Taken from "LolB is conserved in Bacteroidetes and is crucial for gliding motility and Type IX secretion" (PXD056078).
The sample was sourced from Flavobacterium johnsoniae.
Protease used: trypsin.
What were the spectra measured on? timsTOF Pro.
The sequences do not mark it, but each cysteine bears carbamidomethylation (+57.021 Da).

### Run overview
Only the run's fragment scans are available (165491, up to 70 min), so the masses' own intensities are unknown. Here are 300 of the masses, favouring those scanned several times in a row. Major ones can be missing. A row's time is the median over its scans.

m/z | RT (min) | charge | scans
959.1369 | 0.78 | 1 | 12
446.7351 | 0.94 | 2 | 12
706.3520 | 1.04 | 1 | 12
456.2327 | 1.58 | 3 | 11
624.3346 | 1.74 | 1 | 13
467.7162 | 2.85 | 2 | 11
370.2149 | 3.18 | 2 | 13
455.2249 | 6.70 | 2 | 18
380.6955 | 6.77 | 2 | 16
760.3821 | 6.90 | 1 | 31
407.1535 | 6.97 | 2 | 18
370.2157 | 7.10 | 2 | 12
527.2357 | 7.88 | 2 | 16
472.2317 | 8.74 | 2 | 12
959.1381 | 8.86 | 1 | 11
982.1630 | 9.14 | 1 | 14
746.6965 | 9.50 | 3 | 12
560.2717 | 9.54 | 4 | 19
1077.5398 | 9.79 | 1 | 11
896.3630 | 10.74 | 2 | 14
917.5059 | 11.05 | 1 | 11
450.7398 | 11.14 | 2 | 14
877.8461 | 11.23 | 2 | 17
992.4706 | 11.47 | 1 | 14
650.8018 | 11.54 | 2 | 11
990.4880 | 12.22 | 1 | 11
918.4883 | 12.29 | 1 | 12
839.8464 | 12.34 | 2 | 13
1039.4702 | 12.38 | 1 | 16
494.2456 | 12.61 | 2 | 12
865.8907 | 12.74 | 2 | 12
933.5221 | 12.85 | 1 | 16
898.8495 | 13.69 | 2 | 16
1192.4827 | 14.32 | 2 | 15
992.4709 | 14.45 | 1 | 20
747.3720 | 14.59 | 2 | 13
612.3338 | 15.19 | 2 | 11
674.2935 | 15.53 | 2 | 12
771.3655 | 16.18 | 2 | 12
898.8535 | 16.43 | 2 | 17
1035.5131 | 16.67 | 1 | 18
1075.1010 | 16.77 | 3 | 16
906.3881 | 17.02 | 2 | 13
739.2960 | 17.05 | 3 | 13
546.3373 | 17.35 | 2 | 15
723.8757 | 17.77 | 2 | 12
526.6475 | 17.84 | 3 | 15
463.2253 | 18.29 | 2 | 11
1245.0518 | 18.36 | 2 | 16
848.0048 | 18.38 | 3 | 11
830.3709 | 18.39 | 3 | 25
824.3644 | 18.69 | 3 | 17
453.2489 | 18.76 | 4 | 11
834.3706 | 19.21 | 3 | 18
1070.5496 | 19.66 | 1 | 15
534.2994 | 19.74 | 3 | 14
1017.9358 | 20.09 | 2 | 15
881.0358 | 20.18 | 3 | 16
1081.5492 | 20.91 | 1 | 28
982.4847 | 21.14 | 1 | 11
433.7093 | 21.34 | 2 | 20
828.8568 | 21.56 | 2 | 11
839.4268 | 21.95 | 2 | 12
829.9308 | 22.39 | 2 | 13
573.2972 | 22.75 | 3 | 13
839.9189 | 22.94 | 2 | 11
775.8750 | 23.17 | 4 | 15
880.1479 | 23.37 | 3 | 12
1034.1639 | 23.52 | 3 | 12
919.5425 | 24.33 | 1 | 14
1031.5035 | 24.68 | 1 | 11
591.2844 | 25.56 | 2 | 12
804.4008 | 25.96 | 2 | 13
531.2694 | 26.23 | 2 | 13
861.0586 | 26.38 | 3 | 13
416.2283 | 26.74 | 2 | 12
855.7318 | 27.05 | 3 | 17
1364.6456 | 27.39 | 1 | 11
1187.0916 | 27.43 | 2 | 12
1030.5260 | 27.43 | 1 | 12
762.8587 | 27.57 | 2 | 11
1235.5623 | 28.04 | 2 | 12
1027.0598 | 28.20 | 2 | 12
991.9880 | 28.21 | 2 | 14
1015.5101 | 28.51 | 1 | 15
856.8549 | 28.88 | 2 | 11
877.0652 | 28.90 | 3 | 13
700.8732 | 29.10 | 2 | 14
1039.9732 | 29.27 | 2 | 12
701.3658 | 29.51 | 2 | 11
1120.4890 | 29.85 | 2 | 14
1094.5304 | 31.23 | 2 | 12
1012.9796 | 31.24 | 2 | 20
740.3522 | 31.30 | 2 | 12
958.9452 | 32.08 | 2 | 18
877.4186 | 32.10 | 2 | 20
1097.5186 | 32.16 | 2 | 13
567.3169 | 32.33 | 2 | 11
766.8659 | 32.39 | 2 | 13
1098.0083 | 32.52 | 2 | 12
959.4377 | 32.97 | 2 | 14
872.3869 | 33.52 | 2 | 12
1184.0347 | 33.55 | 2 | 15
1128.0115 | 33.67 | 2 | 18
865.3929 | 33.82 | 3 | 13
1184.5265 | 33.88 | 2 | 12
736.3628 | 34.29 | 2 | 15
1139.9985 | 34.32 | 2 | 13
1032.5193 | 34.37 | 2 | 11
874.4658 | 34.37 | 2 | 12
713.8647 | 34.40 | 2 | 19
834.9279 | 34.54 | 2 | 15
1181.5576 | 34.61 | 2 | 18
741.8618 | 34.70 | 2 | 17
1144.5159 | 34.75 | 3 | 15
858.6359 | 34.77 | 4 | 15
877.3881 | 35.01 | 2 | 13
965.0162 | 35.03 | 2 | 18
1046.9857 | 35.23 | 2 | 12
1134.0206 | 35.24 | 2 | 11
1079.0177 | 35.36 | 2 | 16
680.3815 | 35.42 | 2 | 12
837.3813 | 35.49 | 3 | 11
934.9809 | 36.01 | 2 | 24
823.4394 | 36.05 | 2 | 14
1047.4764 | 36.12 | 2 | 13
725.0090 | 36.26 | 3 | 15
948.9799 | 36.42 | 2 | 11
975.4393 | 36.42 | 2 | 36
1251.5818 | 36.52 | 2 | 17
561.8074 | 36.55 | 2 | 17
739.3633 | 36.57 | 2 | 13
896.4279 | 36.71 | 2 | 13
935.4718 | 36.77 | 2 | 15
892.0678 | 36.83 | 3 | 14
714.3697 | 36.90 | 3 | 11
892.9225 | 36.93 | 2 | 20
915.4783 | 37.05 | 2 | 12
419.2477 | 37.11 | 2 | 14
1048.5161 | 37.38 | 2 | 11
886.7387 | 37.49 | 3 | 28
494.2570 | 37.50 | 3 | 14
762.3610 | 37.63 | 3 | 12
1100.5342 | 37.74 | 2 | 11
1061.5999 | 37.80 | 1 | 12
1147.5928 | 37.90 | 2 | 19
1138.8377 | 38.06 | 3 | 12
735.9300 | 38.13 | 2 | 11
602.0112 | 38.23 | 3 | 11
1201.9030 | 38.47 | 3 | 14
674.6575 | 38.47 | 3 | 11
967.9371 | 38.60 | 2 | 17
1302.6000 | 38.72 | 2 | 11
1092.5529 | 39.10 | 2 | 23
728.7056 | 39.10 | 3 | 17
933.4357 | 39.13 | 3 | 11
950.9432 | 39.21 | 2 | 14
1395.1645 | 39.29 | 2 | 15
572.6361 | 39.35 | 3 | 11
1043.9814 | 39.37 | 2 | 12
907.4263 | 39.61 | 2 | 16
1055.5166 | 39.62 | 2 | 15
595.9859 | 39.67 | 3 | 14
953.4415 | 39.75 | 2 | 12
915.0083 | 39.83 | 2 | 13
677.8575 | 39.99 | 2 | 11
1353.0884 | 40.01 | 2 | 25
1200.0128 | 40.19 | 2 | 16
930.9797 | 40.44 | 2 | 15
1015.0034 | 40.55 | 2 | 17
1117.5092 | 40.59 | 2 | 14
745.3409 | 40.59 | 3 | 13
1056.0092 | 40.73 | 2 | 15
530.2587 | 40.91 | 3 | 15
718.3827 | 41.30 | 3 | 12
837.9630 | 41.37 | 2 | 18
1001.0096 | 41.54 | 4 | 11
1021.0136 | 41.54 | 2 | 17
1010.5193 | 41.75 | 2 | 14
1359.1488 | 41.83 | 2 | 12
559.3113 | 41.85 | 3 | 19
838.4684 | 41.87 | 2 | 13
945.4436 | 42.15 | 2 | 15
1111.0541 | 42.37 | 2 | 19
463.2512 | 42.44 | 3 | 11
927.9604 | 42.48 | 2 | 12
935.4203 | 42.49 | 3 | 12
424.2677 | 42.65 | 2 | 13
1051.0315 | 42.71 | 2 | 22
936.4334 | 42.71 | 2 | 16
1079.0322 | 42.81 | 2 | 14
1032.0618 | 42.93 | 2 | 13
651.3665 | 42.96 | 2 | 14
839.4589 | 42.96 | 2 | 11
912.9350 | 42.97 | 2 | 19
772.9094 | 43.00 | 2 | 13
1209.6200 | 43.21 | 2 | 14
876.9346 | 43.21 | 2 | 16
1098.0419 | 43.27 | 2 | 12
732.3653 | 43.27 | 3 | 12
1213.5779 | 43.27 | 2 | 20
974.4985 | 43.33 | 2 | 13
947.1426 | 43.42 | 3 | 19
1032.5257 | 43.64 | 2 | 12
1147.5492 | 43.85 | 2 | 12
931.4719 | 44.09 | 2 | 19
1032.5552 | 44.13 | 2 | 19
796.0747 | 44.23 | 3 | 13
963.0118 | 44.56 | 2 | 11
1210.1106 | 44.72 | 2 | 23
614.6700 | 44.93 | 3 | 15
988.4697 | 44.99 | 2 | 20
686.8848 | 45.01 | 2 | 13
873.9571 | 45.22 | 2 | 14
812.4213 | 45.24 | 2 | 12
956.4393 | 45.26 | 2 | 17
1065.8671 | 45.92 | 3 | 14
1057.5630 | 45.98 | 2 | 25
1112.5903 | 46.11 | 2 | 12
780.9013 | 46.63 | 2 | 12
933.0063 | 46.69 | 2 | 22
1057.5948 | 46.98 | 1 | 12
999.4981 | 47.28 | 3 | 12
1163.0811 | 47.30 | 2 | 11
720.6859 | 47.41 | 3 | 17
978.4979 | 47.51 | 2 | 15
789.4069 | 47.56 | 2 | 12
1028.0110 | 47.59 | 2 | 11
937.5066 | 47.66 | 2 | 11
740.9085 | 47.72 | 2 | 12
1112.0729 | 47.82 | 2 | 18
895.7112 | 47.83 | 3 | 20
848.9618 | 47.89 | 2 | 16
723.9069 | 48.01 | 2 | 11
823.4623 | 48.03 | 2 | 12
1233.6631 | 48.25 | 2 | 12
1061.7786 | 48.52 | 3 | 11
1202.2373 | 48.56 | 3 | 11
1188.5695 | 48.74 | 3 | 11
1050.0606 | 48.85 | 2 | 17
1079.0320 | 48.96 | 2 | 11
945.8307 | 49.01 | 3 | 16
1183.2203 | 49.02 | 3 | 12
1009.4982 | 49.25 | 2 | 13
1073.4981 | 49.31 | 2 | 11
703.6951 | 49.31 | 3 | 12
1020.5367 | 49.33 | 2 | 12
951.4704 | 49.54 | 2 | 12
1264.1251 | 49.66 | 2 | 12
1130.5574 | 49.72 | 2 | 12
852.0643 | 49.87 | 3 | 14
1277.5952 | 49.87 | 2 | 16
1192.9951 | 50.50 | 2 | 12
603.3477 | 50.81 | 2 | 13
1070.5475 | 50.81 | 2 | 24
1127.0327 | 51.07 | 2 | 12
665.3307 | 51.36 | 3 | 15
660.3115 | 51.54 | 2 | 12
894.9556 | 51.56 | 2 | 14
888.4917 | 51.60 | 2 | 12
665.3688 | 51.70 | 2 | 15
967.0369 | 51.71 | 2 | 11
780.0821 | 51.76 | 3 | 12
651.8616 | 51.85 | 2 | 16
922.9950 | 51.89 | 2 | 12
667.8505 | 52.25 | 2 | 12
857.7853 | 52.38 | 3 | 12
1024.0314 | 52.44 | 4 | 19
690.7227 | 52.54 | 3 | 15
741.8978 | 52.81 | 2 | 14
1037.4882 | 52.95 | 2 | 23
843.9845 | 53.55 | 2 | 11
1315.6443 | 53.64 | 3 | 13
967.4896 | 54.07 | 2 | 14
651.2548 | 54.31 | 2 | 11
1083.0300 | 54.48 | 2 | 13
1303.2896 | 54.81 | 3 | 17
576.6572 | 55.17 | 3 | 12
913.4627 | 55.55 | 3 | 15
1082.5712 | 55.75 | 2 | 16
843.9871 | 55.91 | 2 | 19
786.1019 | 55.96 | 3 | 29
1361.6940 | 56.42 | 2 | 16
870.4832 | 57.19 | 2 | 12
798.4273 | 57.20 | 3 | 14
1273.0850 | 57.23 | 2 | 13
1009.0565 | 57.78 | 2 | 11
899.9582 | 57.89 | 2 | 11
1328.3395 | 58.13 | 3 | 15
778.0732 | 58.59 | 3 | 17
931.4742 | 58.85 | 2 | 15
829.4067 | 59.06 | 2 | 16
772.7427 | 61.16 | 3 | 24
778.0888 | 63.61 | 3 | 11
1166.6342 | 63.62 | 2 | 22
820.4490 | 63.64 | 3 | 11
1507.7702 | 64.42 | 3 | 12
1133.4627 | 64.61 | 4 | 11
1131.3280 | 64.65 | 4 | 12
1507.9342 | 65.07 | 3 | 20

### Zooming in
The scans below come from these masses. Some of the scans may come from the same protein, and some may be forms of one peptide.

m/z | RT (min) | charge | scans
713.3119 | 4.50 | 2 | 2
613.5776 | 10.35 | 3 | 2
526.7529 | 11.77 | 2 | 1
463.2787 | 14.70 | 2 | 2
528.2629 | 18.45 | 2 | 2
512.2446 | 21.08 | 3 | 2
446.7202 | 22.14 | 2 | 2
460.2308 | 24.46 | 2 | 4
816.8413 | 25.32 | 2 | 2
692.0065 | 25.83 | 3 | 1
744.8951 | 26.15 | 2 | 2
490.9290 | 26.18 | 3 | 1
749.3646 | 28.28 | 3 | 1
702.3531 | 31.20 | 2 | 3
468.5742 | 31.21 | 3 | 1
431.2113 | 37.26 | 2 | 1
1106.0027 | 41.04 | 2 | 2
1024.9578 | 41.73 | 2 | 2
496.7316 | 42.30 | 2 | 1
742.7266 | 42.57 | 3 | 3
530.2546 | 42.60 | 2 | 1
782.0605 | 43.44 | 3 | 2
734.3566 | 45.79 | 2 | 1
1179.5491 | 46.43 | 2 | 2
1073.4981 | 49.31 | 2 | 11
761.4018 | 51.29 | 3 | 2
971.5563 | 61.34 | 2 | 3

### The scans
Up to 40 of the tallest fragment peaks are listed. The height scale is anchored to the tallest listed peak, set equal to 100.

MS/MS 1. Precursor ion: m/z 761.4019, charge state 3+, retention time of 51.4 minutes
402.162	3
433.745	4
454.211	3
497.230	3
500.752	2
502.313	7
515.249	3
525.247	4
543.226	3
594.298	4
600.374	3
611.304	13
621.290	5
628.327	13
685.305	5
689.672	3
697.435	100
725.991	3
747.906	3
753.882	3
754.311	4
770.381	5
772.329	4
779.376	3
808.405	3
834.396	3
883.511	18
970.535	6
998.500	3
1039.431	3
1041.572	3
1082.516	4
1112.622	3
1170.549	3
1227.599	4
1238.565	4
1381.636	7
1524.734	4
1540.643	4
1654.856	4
Putative IDs:
* IEGNTICPLGDAASWPVAAAIR - 0.90
Source protein: NADH-quinone oxidoreductase subunit F (SAMN05444388_101709, A0A1M5H632)
Fragment assignments: 402.16 EGNT internal, 433.75 y8-NH3++, 497.23 b5-H2O+, 515.25 b5+, 600.37 y6+, 611.30 b6-NH3+, 628.33 b6+, 697.44 y7+, 747.91 y15++, 883.51 y8+, 970.54 y9+, 998.50 b9+, 1041.57 y10+, 1112.62 y11+, 1170.55 b11+, 1381.64 b14-H2O+, 1654.86 y16+

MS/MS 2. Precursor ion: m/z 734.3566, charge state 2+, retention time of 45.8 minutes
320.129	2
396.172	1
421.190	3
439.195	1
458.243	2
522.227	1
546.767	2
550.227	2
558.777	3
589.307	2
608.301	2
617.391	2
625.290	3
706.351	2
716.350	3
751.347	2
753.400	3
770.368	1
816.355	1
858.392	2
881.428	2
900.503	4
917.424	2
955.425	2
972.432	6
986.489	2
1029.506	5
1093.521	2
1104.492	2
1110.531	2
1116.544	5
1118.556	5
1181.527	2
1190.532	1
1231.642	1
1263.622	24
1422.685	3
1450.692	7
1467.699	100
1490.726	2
Putative IDs:
* GFFSEFKEFAMK - 0.99
Source protein: Large-conductance mechanosensitive channel (mscL, A5FKC3)
Fragment assignments: 421.19 b4-H2O+, 439.20 b4+, 550.23 b5-H2O+, 558.78 y9++, 625.29 y5+, 753.40 y6+, 955.43 b8-NH3+, 972.43 b8+, 1029.51 y8+, 1116.54 y9+, 1190.53 b10+, 1263.62 y10+, 1467.70 parent+

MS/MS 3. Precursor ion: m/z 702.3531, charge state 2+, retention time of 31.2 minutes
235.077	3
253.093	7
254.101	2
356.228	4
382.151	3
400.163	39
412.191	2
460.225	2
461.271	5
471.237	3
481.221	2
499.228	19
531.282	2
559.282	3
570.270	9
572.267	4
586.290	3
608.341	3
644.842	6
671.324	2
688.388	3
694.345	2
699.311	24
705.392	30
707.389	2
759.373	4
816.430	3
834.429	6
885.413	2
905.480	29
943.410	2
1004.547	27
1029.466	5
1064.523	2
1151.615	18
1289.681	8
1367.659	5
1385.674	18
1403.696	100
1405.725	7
Putative IDs:
* DHFVAEPFSQVK - 0.99
Source protein: NADH-quinone oxidoreductase subunit F (SAMN05444388_101709, A0A1M5H632)
Fragment assignments: 253.09 b2+, 356.23 y3-H2O+, 382.15 b3-H2O+, 400.16 b3+, 461.27 y4+, 471.24 a4+, 481.22 b4-H2O+, 499.23 b4+, 570.27 b5+, 608.34 y5+, 644.84 y11++, 699.31 b6+, 705.39 y6+, 816.43 y7-H2O+, 834.43 y7+, 905.48 y8+, 1004.55 y9+, 1151.62 y10+, 1403.70 parent+

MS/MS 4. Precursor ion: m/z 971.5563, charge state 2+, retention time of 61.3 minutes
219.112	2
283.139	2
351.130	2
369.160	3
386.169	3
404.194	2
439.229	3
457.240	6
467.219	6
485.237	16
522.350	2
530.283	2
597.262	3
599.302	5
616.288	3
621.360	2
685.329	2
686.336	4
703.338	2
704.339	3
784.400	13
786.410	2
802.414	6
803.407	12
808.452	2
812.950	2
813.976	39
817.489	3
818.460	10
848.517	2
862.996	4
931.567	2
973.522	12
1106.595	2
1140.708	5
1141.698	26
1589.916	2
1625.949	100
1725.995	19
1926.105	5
Putative IDs:
* AFVPGGSSVPILPAELIFK - 0.60
Source protein: NADH-quinone oxidoreductase subunit F (SAMN05444388_101709, A0A1M5H632), if the peptide is right
Fragment assignments: 219.11 b2+, 685.33 b8-H2O+, 703.34 b8+, 784.40 b9-H2O+, 802.41 b9+, 817.49 y7+, 1140.71 y10+

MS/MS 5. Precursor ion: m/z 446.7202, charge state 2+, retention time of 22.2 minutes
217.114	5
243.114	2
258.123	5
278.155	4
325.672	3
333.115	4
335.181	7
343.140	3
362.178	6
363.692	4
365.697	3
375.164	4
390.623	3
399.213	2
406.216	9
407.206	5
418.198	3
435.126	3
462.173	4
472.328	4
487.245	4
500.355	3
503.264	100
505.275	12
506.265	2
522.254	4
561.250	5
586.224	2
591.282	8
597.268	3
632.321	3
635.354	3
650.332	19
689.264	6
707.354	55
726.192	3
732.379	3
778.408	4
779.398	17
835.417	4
Putative IDs:
* GGAGFPAGMK - 0.99
Source protein: NADH-quinone oxidoreductase subunit F (SAMN05444388_101709, A0A1M5H632)
Fragment assignments: 243.11 b4+, 278.16 y2+, 325.67 y6++, 335.18 y3+, 406.22 y4+, 503.26 y5+, 597.27 b8-H2O+, 650.33 y6+, 707.35 y7+, 778.41 y8+, 835.42 y9+

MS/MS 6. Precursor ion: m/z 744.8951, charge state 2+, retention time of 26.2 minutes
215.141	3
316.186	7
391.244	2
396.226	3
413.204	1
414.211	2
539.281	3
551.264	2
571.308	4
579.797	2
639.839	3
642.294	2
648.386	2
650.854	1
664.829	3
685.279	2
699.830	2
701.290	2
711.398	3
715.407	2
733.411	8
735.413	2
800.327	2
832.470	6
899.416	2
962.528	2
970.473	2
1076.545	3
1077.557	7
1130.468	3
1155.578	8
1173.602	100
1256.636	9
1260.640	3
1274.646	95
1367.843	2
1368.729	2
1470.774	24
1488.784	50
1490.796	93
Putative IDs:
* TLTPDEVTEEVKK - 0.90
Source protein: NADH-quinone oxidoreductase subunit F (SAMN05444388_101709, A0A1M5H632)
Fragment assignments: 215.14 b2+, 316.19 b3+, 715.41 y6-H2O+, 733.41 y6+, 832.47 y7+, 1076.55 y9+, 1155.58 y10-H2O+, 1173.60 y10+, 1256.64 y11-H2O+, 1274.65 y11+, 1488.78 parent+

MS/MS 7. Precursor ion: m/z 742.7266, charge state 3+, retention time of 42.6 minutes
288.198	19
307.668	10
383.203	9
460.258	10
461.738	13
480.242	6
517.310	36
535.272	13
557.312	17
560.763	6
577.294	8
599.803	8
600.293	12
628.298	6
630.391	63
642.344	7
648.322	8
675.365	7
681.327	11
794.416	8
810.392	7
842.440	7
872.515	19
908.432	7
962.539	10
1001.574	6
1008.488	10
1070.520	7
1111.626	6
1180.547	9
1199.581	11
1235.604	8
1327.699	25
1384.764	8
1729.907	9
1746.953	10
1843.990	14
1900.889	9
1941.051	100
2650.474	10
Putative IDs:
* DVAPPPPPAGPTQEELLTQIR - 0.99
Source protein: Large-conductance mechanosensitive channel (mscL, A5FKC3)
Fragment assignments: 288.20 y2+, 460.26 PPPPA internal, 480.24 b5+, 517.31 y4+, 557.31 PPPPPA internal, 577.29 b6+, 630.39 y5+, 842.44 b9+, 872.52 y7+, 1001.57 y8+, 1111.63 y9-H2O+, 1327.70 y11+, 1384.76 y12+, 1729.91 y16-NH3+, 1746.95 y16+, 1843.99 y17+, 1941.05 y18+

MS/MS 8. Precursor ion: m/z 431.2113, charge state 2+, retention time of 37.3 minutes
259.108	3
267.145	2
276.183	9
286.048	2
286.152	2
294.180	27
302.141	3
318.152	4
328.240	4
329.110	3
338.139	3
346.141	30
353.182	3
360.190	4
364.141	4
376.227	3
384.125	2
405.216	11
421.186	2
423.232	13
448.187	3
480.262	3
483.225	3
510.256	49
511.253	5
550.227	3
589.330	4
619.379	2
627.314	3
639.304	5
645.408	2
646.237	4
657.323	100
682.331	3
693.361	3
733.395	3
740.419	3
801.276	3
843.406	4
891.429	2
Putative IDs:
* GFFSEFK - 0.99
Source protein: Large-conductance mechanosensitive channel (mscL, A5FKC3)
Fragment assignments: 294.18 y2+, 405.22 y3-H2O+, 421.19 b4-H2O+, 423.23 y3+, 510.26 y4+, 550.23 b5-H2O+, 639.30 y5-H2O+, 657.32 y5+

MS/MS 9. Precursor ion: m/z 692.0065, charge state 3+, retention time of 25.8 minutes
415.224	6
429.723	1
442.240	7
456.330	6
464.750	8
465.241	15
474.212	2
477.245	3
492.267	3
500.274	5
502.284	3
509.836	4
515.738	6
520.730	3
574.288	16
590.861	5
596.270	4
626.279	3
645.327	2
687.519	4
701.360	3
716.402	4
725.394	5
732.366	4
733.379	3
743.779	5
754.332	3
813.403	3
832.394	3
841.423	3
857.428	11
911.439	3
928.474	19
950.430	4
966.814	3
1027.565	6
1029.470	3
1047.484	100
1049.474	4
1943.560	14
Putative IDs: no reliable match
Some peaks fit a peptide that may have been co-isolated: ITKDDAVNAVPSMGTPTGGSR, charge 3, m/z 692.02; its peaks: 477.25 y5+, 732.37 y8+, 928.47 b9+, 950.43 y10+, 1047.48 y11+

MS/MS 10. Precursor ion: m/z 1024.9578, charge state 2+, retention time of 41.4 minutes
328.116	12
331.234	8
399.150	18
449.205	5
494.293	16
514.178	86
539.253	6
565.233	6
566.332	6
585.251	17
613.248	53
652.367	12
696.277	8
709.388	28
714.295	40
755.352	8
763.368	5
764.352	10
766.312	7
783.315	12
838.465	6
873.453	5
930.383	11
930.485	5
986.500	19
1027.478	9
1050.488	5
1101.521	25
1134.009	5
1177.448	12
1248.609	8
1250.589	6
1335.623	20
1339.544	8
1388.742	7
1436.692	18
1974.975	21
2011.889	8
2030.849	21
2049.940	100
Putative IDs:
* [Gln->pyro-Glu]-QTDADVTSFDGGYGSAYLAK - 0.99
Source protein: 1,4-dihydroxy-2-naphthoyl-CoA synthase (menB, A0A1M5V0Q3)
Fragment assignments: 328.12 b3+, 331.23 y3+, 399.15 b4+, 494.29 y4+, 514.18 b5+, 585.25 a6+, 613.25 b6+, 652.37 y6+, 696.28 b7-H2O+, 709.39 y7+, 714.30 b7+, 783.32 b8-H2O+, 930.38 b9-H2O+, 986.50 y10+, 1101.52 y11+, 1335.62 y13+

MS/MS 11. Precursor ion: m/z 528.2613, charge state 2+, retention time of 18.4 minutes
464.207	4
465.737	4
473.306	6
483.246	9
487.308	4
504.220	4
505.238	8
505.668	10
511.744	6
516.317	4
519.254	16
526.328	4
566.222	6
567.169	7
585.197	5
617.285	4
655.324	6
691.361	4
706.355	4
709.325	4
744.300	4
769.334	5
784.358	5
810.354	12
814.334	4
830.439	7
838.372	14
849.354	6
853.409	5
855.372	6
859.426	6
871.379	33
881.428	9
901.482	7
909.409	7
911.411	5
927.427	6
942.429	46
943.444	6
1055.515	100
Putative IDs:
* LAYMTEEAK - 0.55
Source protein: 1,4-dihydroxy-2-naphthoyl-CoA synthase (menB, A0A1M5V0Q3), if the peptide is right
Fragment assignments: 519.25 parent-H2O++, 709.33 b6+, 838.37 b7+, 871.38 y7+, 909.41 b8+, 942.43 y8+, 1055.52 parent+

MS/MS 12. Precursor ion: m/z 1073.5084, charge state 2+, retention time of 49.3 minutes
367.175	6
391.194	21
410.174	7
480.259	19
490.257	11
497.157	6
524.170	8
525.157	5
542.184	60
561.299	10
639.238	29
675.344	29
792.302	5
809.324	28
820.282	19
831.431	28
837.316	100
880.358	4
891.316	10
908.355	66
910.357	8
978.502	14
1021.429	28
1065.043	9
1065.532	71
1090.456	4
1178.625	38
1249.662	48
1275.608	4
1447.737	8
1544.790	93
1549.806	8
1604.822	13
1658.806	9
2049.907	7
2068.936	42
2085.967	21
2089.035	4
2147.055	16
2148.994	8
Putative IDs: unknown

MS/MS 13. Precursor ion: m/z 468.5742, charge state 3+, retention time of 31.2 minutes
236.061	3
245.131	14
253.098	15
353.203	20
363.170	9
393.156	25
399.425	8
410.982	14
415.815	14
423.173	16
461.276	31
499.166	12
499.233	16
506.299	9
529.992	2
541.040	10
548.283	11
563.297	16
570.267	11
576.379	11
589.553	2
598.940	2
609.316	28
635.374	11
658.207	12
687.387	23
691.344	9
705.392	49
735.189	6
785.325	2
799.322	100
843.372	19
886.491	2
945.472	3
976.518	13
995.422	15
The same neutral mass as scan 3, at another charge and at about the same time. Shared peaks include that scan's b2+, b4+, b5+, y4+ and y6+.
Putative IDs:
* DHFVAEPFSQVK - 0.90
Source protein: NADH-quinone oxidoreductase subunit F (SAMN05444388_101709, A0A1M5H632)
Fragment assignments: 253.10 b2+, 353.20 y6++, 363.17 FSQ internal, 461.28 y4+, 499.23 b4+, 570.27 b5+, 687.39 y6-H2O+, 705.39 y6+

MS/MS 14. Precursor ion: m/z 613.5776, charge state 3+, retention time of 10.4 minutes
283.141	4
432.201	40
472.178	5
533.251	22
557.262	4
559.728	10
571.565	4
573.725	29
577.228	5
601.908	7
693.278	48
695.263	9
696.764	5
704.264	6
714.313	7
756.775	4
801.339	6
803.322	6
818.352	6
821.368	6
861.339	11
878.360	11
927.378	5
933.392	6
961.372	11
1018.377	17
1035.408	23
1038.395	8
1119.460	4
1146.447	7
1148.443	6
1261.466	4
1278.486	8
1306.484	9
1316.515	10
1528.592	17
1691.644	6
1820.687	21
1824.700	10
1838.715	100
Putative IDs:
* FYHHESCGQCTPCR - 0.99
Source protein: NADH-quinone oxidoreductase subunit F (SAMN05444388_101709, A0A1M5H632)
Fragment assignments: 283.14 a2+, 432.20 y3+, 472.18 b7-H2O++, 533.25 y4+, 573.73 b9++, 693.28 y5+, 695.26 b11-H2O++, 704.26 b11++, 714.31 b5+, 801.34 b6+, 803.32 y6-H2O+, 861.34 y7-NH3+, 878.36 y7+, 961.37 b7+, 1018.38 b8+, 1038.40 y8+, 1146.45 b9+, 1278.49 a10+, 1306.48 b10+, 1528.59 y12+, 1691.64 y13+, 1838.72 parent+

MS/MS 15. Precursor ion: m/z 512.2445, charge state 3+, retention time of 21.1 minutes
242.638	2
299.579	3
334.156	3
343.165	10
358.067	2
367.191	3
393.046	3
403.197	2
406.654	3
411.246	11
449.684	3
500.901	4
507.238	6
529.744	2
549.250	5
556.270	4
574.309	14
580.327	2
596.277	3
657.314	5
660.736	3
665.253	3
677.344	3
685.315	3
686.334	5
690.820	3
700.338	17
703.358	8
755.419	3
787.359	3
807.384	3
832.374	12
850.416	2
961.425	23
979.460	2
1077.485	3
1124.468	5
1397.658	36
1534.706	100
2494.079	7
Putative IDs:
* HFRDEFEYHVR - 0.99
Source protein: NADH-quinone oxidoreductase subunit F (SAMN05444388_101709, A0A1M5H632)
Fragment assignments: 334.16 b5-H2O++, 411.25 y3+, 556.27 b4+, 574.31 y4+, 657.31 a5+, 685.32 b5+, 686.33 y5-NH3+, 690.82 y10-NH3++, 703.36 y5+, 832.37 b6+, 850.42 y6+, 961.43 b7+, 979.46 y7+, 1077.49 y8-NH3+, 1124.47 b8+, 1397.66 y10+

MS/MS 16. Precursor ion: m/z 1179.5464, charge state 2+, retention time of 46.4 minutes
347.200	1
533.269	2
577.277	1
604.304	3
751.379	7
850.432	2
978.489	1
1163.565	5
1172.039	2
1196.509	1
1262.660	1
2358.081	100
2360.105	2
Putative IDs:
* FAMNLTDDGMVGQQVFAGEATR - 0.90
Source protein: 1,4-dihydroxy-2-naphthoyl-CoA synthase (menB, A0A1M5V0Q3)
Fragment assignments: 347.20 y3+, 533.27 y5+, 577.28 b5+, 604.30 y6+, 751.38 y7+, 850.43 y8+, 978.49 y9+, 1163.57 y11+, 1262.66 y12+, 2358.08 parent+

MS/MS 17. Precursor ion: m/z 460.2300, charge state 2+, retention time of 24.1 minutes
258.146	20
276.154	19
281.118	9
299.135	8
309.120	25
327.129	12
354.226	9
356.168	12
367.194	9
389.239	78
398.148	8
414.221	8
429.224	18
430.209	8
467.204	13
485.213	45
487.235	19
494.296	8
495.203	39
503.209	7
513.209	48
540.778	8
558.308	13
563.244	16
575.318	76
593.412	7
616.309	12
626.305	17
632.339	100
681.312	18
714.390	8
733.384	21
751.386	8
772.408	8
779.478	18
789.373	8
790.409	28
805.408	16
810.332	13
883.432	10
Putative IDs:
* EGTGWLEK - 0.99
Source protein: NADH-quinone oxidoreductase subunit F (SAMN05444388_101709, A0A1M5H632)
Fragment assignments: 258.15 y2-H2O+, 276.15 y2+, 327.13 b4-H2O+, 367.19 y6++, 389.24 y3+, 513.21 b5-H2O+, 575.32 y4+, 632.34 y5+, 733.38 y6+, 790.41 y7+

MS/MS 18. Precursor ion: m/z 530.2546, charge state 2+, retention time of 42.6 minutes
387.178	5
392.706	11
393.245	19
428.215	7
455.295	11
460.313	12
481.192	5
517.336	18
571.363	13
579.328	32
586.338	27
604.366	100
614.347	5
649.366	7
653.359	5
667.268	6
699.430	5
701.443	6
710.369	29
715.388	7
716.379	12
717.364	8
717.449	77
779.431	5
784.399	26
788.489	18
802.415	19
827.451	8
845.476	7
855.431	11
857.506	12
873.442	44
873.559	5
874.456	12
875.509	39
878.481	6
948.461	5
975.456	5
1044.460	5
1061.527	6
Putative IDs:
* GEYMWVFK - 0.99
Source protein: NADH-quinone oxidoreductase subunit F (SAMN05444388_101709, A0A1M5H632)
Fragment assignments: 393.25 y3+, 579.33 y4+, 710.37 y5+, 873.44 y6+
Probably mixed in: KVNLMESALSGSILK, charge 3, m/z 530.63; its peaks: 455.30 b4+, 460.31 y4+, 517.34 y5+, 586.34 b5+, 604.37 y6+, 717.45 y7+, 788.49 y8+, 802.42 b7+

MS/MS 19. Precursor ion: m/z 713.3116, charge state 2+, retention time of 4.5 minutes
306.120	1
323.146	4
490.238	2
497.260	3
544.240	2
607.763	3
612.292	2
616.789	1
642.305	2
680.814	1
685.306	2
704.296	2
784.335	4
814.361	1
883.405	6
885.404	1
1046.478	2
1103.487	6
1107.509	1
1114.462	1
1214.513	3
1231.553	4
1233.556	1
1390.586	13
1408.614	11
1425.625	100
Putative IDs:
* GHQGYVGDDGQHR - 0.99
Source protein: 1,4-dihydroxy-2-naphthoyl-CoA synthase (menB, A0A1M5V0Q3)
Fragment assignments: 306.12 b3-NH3+, 323.15 b3+, 497.26 y4+, 607.76 y11-NH3++, 612.29 y5+, 642.31 b6+, 784.34 y7+, 814.36 b8+, 883.41 y8+, 1046.48 y9+, 1103.49 y10+, 1114.46 b11+, 1214.51 y11-NH3+, 1231.55 y11+

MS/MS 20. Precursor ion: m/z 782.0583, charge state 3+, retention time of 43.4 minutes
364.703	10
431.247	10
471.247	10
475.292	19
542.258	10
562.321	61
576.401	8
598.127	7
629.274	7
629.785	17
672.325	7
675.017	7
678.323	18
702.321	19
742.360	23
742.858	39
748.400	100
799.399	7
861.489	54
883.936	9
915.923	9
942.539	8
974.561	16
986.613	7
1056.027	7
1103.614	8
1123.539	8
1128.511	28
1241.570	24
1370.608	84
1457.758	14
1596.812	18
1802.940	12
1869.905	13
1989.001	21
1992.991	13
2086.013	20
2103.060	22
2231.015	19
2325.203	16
Putative IDs:
* IENGQGREEDIELLWSIQSK - 0.90
Source protein: NADH-quinone oxidoreductase subunit F (SAMN05444388_101709, A0A1M5H632)
Fragment assignments: 431.25 y7++, 471.25 DIEL internal, 475.29 y4+, 542.26 b5+, 562.32 y5+, 742.36 b13++, 742.86 b13++ iso1, 748.40 y6+, 861.49 y7+, 974.56 y8+, 1056.03 b18++, 1103.61 y9+, 1128.51 b10+, 1241.57 b11+, 1370.61 b12+, 1596.81 b14+, 1802.94 y15+, 1869.91 b16+

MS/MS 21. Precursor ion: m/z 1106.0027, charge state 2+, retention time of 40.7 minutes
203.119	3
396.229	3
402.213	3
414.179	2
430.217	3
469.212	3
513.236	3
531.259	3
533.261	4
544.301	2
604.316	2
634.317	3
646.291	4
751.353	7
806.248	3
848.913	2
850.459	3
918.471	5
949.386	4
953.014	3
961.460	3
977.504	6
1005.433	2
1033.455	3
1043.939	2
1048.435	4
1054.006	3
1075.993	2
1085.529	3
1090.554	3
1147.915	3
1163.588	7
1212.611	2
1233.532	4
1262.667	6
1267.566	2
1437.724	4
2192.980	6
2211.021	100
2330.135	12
Relative to scan 16, this peptide measures about 147.09 Da lighter. Shared peaks include scan 16's y5+, y6+, y11+ and y12+.
Putative IDs:
* AMNLTDDGMVGQQVFAGEATR - 0.90
Source protein: 1,4-dihydroxy-2-naphthoyl-CoA synthase (menB, A0A1M5V0Q3)
Fragment assignments: 430.22 b4+, 531.26 b5+, 533.26 y5+, 604.32 y6+, 646.29 b6+, 850.46 y8+, 949.39 b9+, 961.46 y9-NH3+, 1048.44 b10+, 1163.59 y11+, 1233.53 b12+, 1262.67 y12+, 2211.02 parent+

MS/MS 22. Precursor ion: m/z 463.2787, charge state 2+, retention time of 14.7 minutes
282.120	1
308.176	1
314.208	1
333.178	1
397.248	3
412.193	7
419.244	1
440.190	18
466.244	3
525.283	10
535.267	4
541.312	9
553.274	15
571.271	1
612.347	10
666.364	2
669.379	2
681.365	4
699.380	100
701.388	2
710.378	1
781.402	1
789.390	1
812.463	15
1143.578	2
Putative IDs:
* LISASGHIK - 0.99
Source protein: NADH-quinone oxidoreductase subunit F (SAMN05444388_101709, A0A1M5H632)
Fragment assignments: 282.12 SGH internal, 314.21 b3+, 541.31 y5+, 612.35 y6+, 666.36 b7+, 681.37 y7-H2O+, 699.38 y7+, 812.46 y8+

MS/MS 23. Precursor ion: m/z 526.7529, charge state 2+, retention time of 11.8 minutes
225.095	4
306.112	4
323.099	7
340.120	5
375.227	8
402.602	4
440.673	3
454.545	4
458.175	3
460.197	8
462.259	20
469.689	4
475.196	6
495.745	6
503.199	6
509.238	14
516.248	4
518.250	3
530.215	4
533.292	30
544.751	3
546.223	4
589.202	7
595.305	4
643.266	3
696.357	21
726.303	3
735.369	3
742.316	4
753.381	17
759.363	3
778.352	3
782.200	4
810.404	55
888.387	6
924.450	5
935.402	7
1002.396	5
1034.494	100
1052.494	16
Putative IDs:
* QNGGYASVEK - 0.99
Source protein: NADH-quinone oxidoreductase subunit F (SAMN05444388_101709, A0A1M5H632)
Fragment assignments: 225.10 b2-H2O+, 375.23 y3+, 462.26 y4+, 503.20 b5-NH3+, 518.25 parent-NH3++, 533.29 y5+, 696.36 y6+, 735.37 y7-H2O+, 753.38 y7+, 810.40 y8+, 888.39 b9-H2O+, 924.45 y9+

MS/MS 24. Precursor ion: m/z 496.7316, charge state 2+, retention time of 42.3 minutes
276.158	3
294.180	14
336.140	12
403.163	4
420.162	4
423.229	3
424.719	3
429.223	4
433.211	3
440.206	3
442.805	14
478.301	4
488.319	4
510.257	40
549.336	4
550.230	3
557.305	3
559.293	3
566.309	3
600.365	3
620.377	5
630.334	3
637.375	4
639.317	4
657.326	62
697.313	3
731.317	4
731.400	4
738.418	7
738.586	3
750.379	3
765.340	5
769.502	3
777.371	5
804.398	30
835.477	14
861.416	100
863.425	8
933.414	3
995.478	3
Compared with scan 8, the neutral mass is about 131.04 Da heavier. Shared peaks include that scan's y2+, y3+, y4+ and y5+.
Putative IDs:
* MGFFSEFK - 0.99
Source protein: Large-conductance mechanosensitive channel (mscL, A5FKC3)
Fragment assignments: 294.18 y2+, 336.14 b3+, 423.23 y3+, 510.26 y4+, 639.32 y5-H2O+, 657.33 y5+, 804.40 y6+, 861.42 y7+

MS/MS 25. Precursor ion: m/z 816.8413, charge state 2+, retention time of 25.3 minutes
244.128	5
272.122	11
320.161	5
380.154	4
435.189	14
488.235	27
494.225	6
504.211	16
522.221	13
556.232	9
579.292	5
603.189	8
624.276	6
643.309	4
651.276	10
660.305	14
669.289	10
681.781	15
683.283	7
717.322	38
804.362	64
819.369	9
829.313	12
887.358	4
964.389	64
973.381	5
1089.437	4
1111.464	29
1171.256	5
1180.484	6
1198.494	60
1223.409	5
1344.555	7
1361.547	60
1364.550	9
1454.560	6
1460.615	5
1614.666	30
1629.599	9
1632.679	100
Putative IDs:
* DGVYSFCSGGDQNAR - 0.99
Source protein: 1,4-dihydroxy-2-naphthoyl-CoA synthase (menB, A0A1M5V0Q3)
Fragment assignments: 244.13 a3+, 272.12 b3+, 320.16 GVY internal, 435.19 b4+, 494.23 a5+, 504.21 b5-H2O+, 522.22 b5+, 556.23 y10++, 651.28 b6-H2O+, 660.31 y6+, 669.29 b6+, 717.32 y7+, 804.36 y8+, 829.31 b7+, 964.39 y9+, 973.38 b9+, 1111.46 y10+, 1180.48 y11-H2O+, 1198.49 y11+, 1361.55 y12+, 1460.62 y13+, 1632.68 parent+

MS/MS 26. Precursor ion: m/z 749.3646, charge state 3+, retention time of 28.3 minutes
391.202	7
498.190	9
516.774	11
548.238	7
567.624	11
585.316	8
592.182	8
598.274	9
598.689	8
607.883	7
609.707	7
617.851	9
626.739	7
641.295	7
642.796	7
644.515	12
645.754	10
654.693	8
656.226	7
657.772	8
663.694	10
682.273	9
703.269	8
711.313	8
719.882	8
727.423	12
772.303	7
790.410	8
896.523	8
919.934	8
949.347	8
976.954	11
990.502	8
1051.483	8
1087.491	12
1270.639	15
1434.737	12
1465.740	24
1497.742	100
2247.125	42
Putative IDs:
* FRPNIVVSTENAHEEDNFK - 0.60
Source protein: MOSC domain-containing protein (SAMN05444388_101334, A0A1M5GAP4), if the peptide is right
Fragment assignments: 391.20 y3-NH3+, 727.42 b6+, 919.93 b16++, 976.95 b17++, 1465.74 b13+

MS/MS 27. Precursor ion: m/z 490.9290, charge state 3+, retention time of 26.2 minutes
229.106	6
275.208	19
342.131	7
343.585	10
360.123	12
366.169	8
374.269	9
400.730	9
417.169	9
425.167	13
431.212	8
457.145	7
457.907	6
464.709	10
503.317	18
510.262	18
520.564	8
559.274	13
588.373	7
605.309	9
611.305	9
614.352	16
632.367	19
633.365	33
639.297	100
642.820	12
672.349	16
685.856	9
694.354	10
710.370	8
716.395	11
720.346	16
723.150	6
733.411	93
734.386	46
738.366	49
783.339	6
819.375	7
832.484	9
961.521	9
Putative IDs:
* T[Dehydrated]LTPDEVTEEVKK - 0.35
* TLT[Dehydrated]PDEVTEEVKK - 0.35
* TLTPD[Dehydrated]EVTEEVKK - 0.20
The peaks do not settle the modification site.
Source protein: NADH-quinone oxidoreductase subunit F (SAMN05444388_101709, A0A1M5H632)
Fragment assignments under the best match: 275.21 y2+, 342.13 PDE internal, 374.27 y3+, 503.32 y4+, 510.26 b5+, 611.31 a6+, 614.35 y5-H2O+, 632.37 y5+, 639.30 b6+, 685.86 y12-NH3++, 710.37 a7+, 716.40 y6-NH3+, 720.35 b7-H2O+, 733.41 y6+, 738.37 b7+, 832.48 y7+, 961.52 y8+

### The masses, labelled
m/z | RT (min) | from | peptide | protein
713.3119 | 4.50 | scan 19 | GHQGYVGDDGQHR | menB
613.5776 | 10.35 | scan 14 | FYHHESCGQCTPCR | NADH-quinone oxidoreductase subunit F (A0A1M5H632)
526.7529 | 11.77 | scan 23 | QNGGYASVEK | NADH-quinone oxidoreductase subunit F (A0A1M5H632)
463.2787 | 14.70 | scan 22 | LISASGHIK | NADH-quinone oxidoreductase subunit F (A0A1M5H632)
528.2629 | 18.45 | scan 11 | LAYMTEEAK (uncertain) | menB, if the peptide is right
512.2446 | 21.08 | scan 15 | HFRDEFEYHVR | NADH-quinone oxidoreductase subunit F (A0A1M5H632)
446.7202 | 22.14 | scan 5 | GGAGFPAGMK | NADH-quinone oxidoreductase subunit F (A0A1M5H632)
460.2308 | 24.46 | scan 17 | EGTGWLEK | NADH-quinone oxidoreductase subunit F (A0A1M5H632)
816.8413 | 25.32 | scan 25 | DGVYSFCSGGDQNAR | menB
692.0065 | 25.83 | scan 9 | not assigned | -
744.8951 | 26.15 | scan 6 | TLTPDEVTEEVKK | NADH-quinone oxidoreductase subunit F (A0A1M5H632)
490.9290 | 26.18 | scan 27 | T[Dehydrated]LTPDEVTEEVKK (site uncertain) | NADH-quinone oxidoreductase subunit F (A0A1M5H632)
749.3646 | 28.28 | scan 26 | FRPNIVVSTENAHEEDNFK (uncertain) | MOSC domain-containing protein (A0A1M5GAP4), if the peptide is right
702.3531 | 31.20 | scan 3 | DHFVAEPFSQVK | NADH-quinone oxidoreductase subunit F (A0A1M5H632)
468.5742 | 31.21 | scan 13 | DHFVAEPFSQVK | NADH-quinone oxidoreductase subunit F (A0A1M5H632)
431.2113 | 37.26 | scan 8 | GFFSEFK | mscL
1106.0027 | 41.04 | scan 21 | AMNLTDDGMVGQQVFAGEATR | menB
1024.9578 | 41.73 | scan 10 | [Gln->pyro-Glu]-QTDADVTSFDGGYGSAYLAK | menB
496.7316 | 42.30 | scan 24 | MGFFSEFK | mscL
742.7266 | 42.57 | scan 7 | DVAPPPPPAGPTQEELLTQIR | mscL
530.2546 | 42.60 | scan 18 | GEYMWVFK | NADH-quinone oxidoreductase subunit F (A0A1M5H632)
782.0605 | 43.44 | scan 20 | IENGQGREEDIELLWSIQSK | NADH-quinone oxidoreductase subunit F (A0A1M5H632)
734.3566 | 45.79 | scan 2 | GFFSEFKEFAMK | mscL
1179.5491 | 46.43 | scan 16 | FAMNLTDDGMVGQQVFAGEATR | menB
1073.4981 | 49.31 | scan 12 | not assigned | -
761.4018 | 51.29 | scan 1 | IEGNTICPLGDAASWPVAAAIR | NADH-quinone oxidoreductase subunit F (A0A1M5H632)
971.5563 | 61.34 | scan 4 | AFVPGGSSVPILPAELIFK (uncertain) | NADH-quinone oxidoreductase subunit F (A0A1M5H632), if the peptide is right

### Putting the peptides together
- Scans 1, 3, 5, 6, 13, 14, 15, 17, 18, 20, 22, 23 and 27: 11 peptides of NADH-quinone oxidoreductase subunit F (SAMN05444388_101709, A0A1M5H632). These scans cover residues 23-32, 36-48, 55-64, 125-132, 240-248, 349-370, 375-427 and 436-447 of its 456 residues. Scan 4 may belong here too.
- Scans 2, 7, 8 and 24: 4 peptides of Large-conductance mechanosensitive channel (mscL, A5FKC3). These scans cover residues 1-13 and 100-120 of its 126 residues.
- Scans 10, 16, 19, 21 and 25: 5 peptides of 1,4-dihydroxy-2-naphthoyl-CoA synthase (menB, A0A1M5V0Q3). These scans cover residues 69-96, 146-165 and 226-247 of its 277 residues. Scan 11 may belong here too.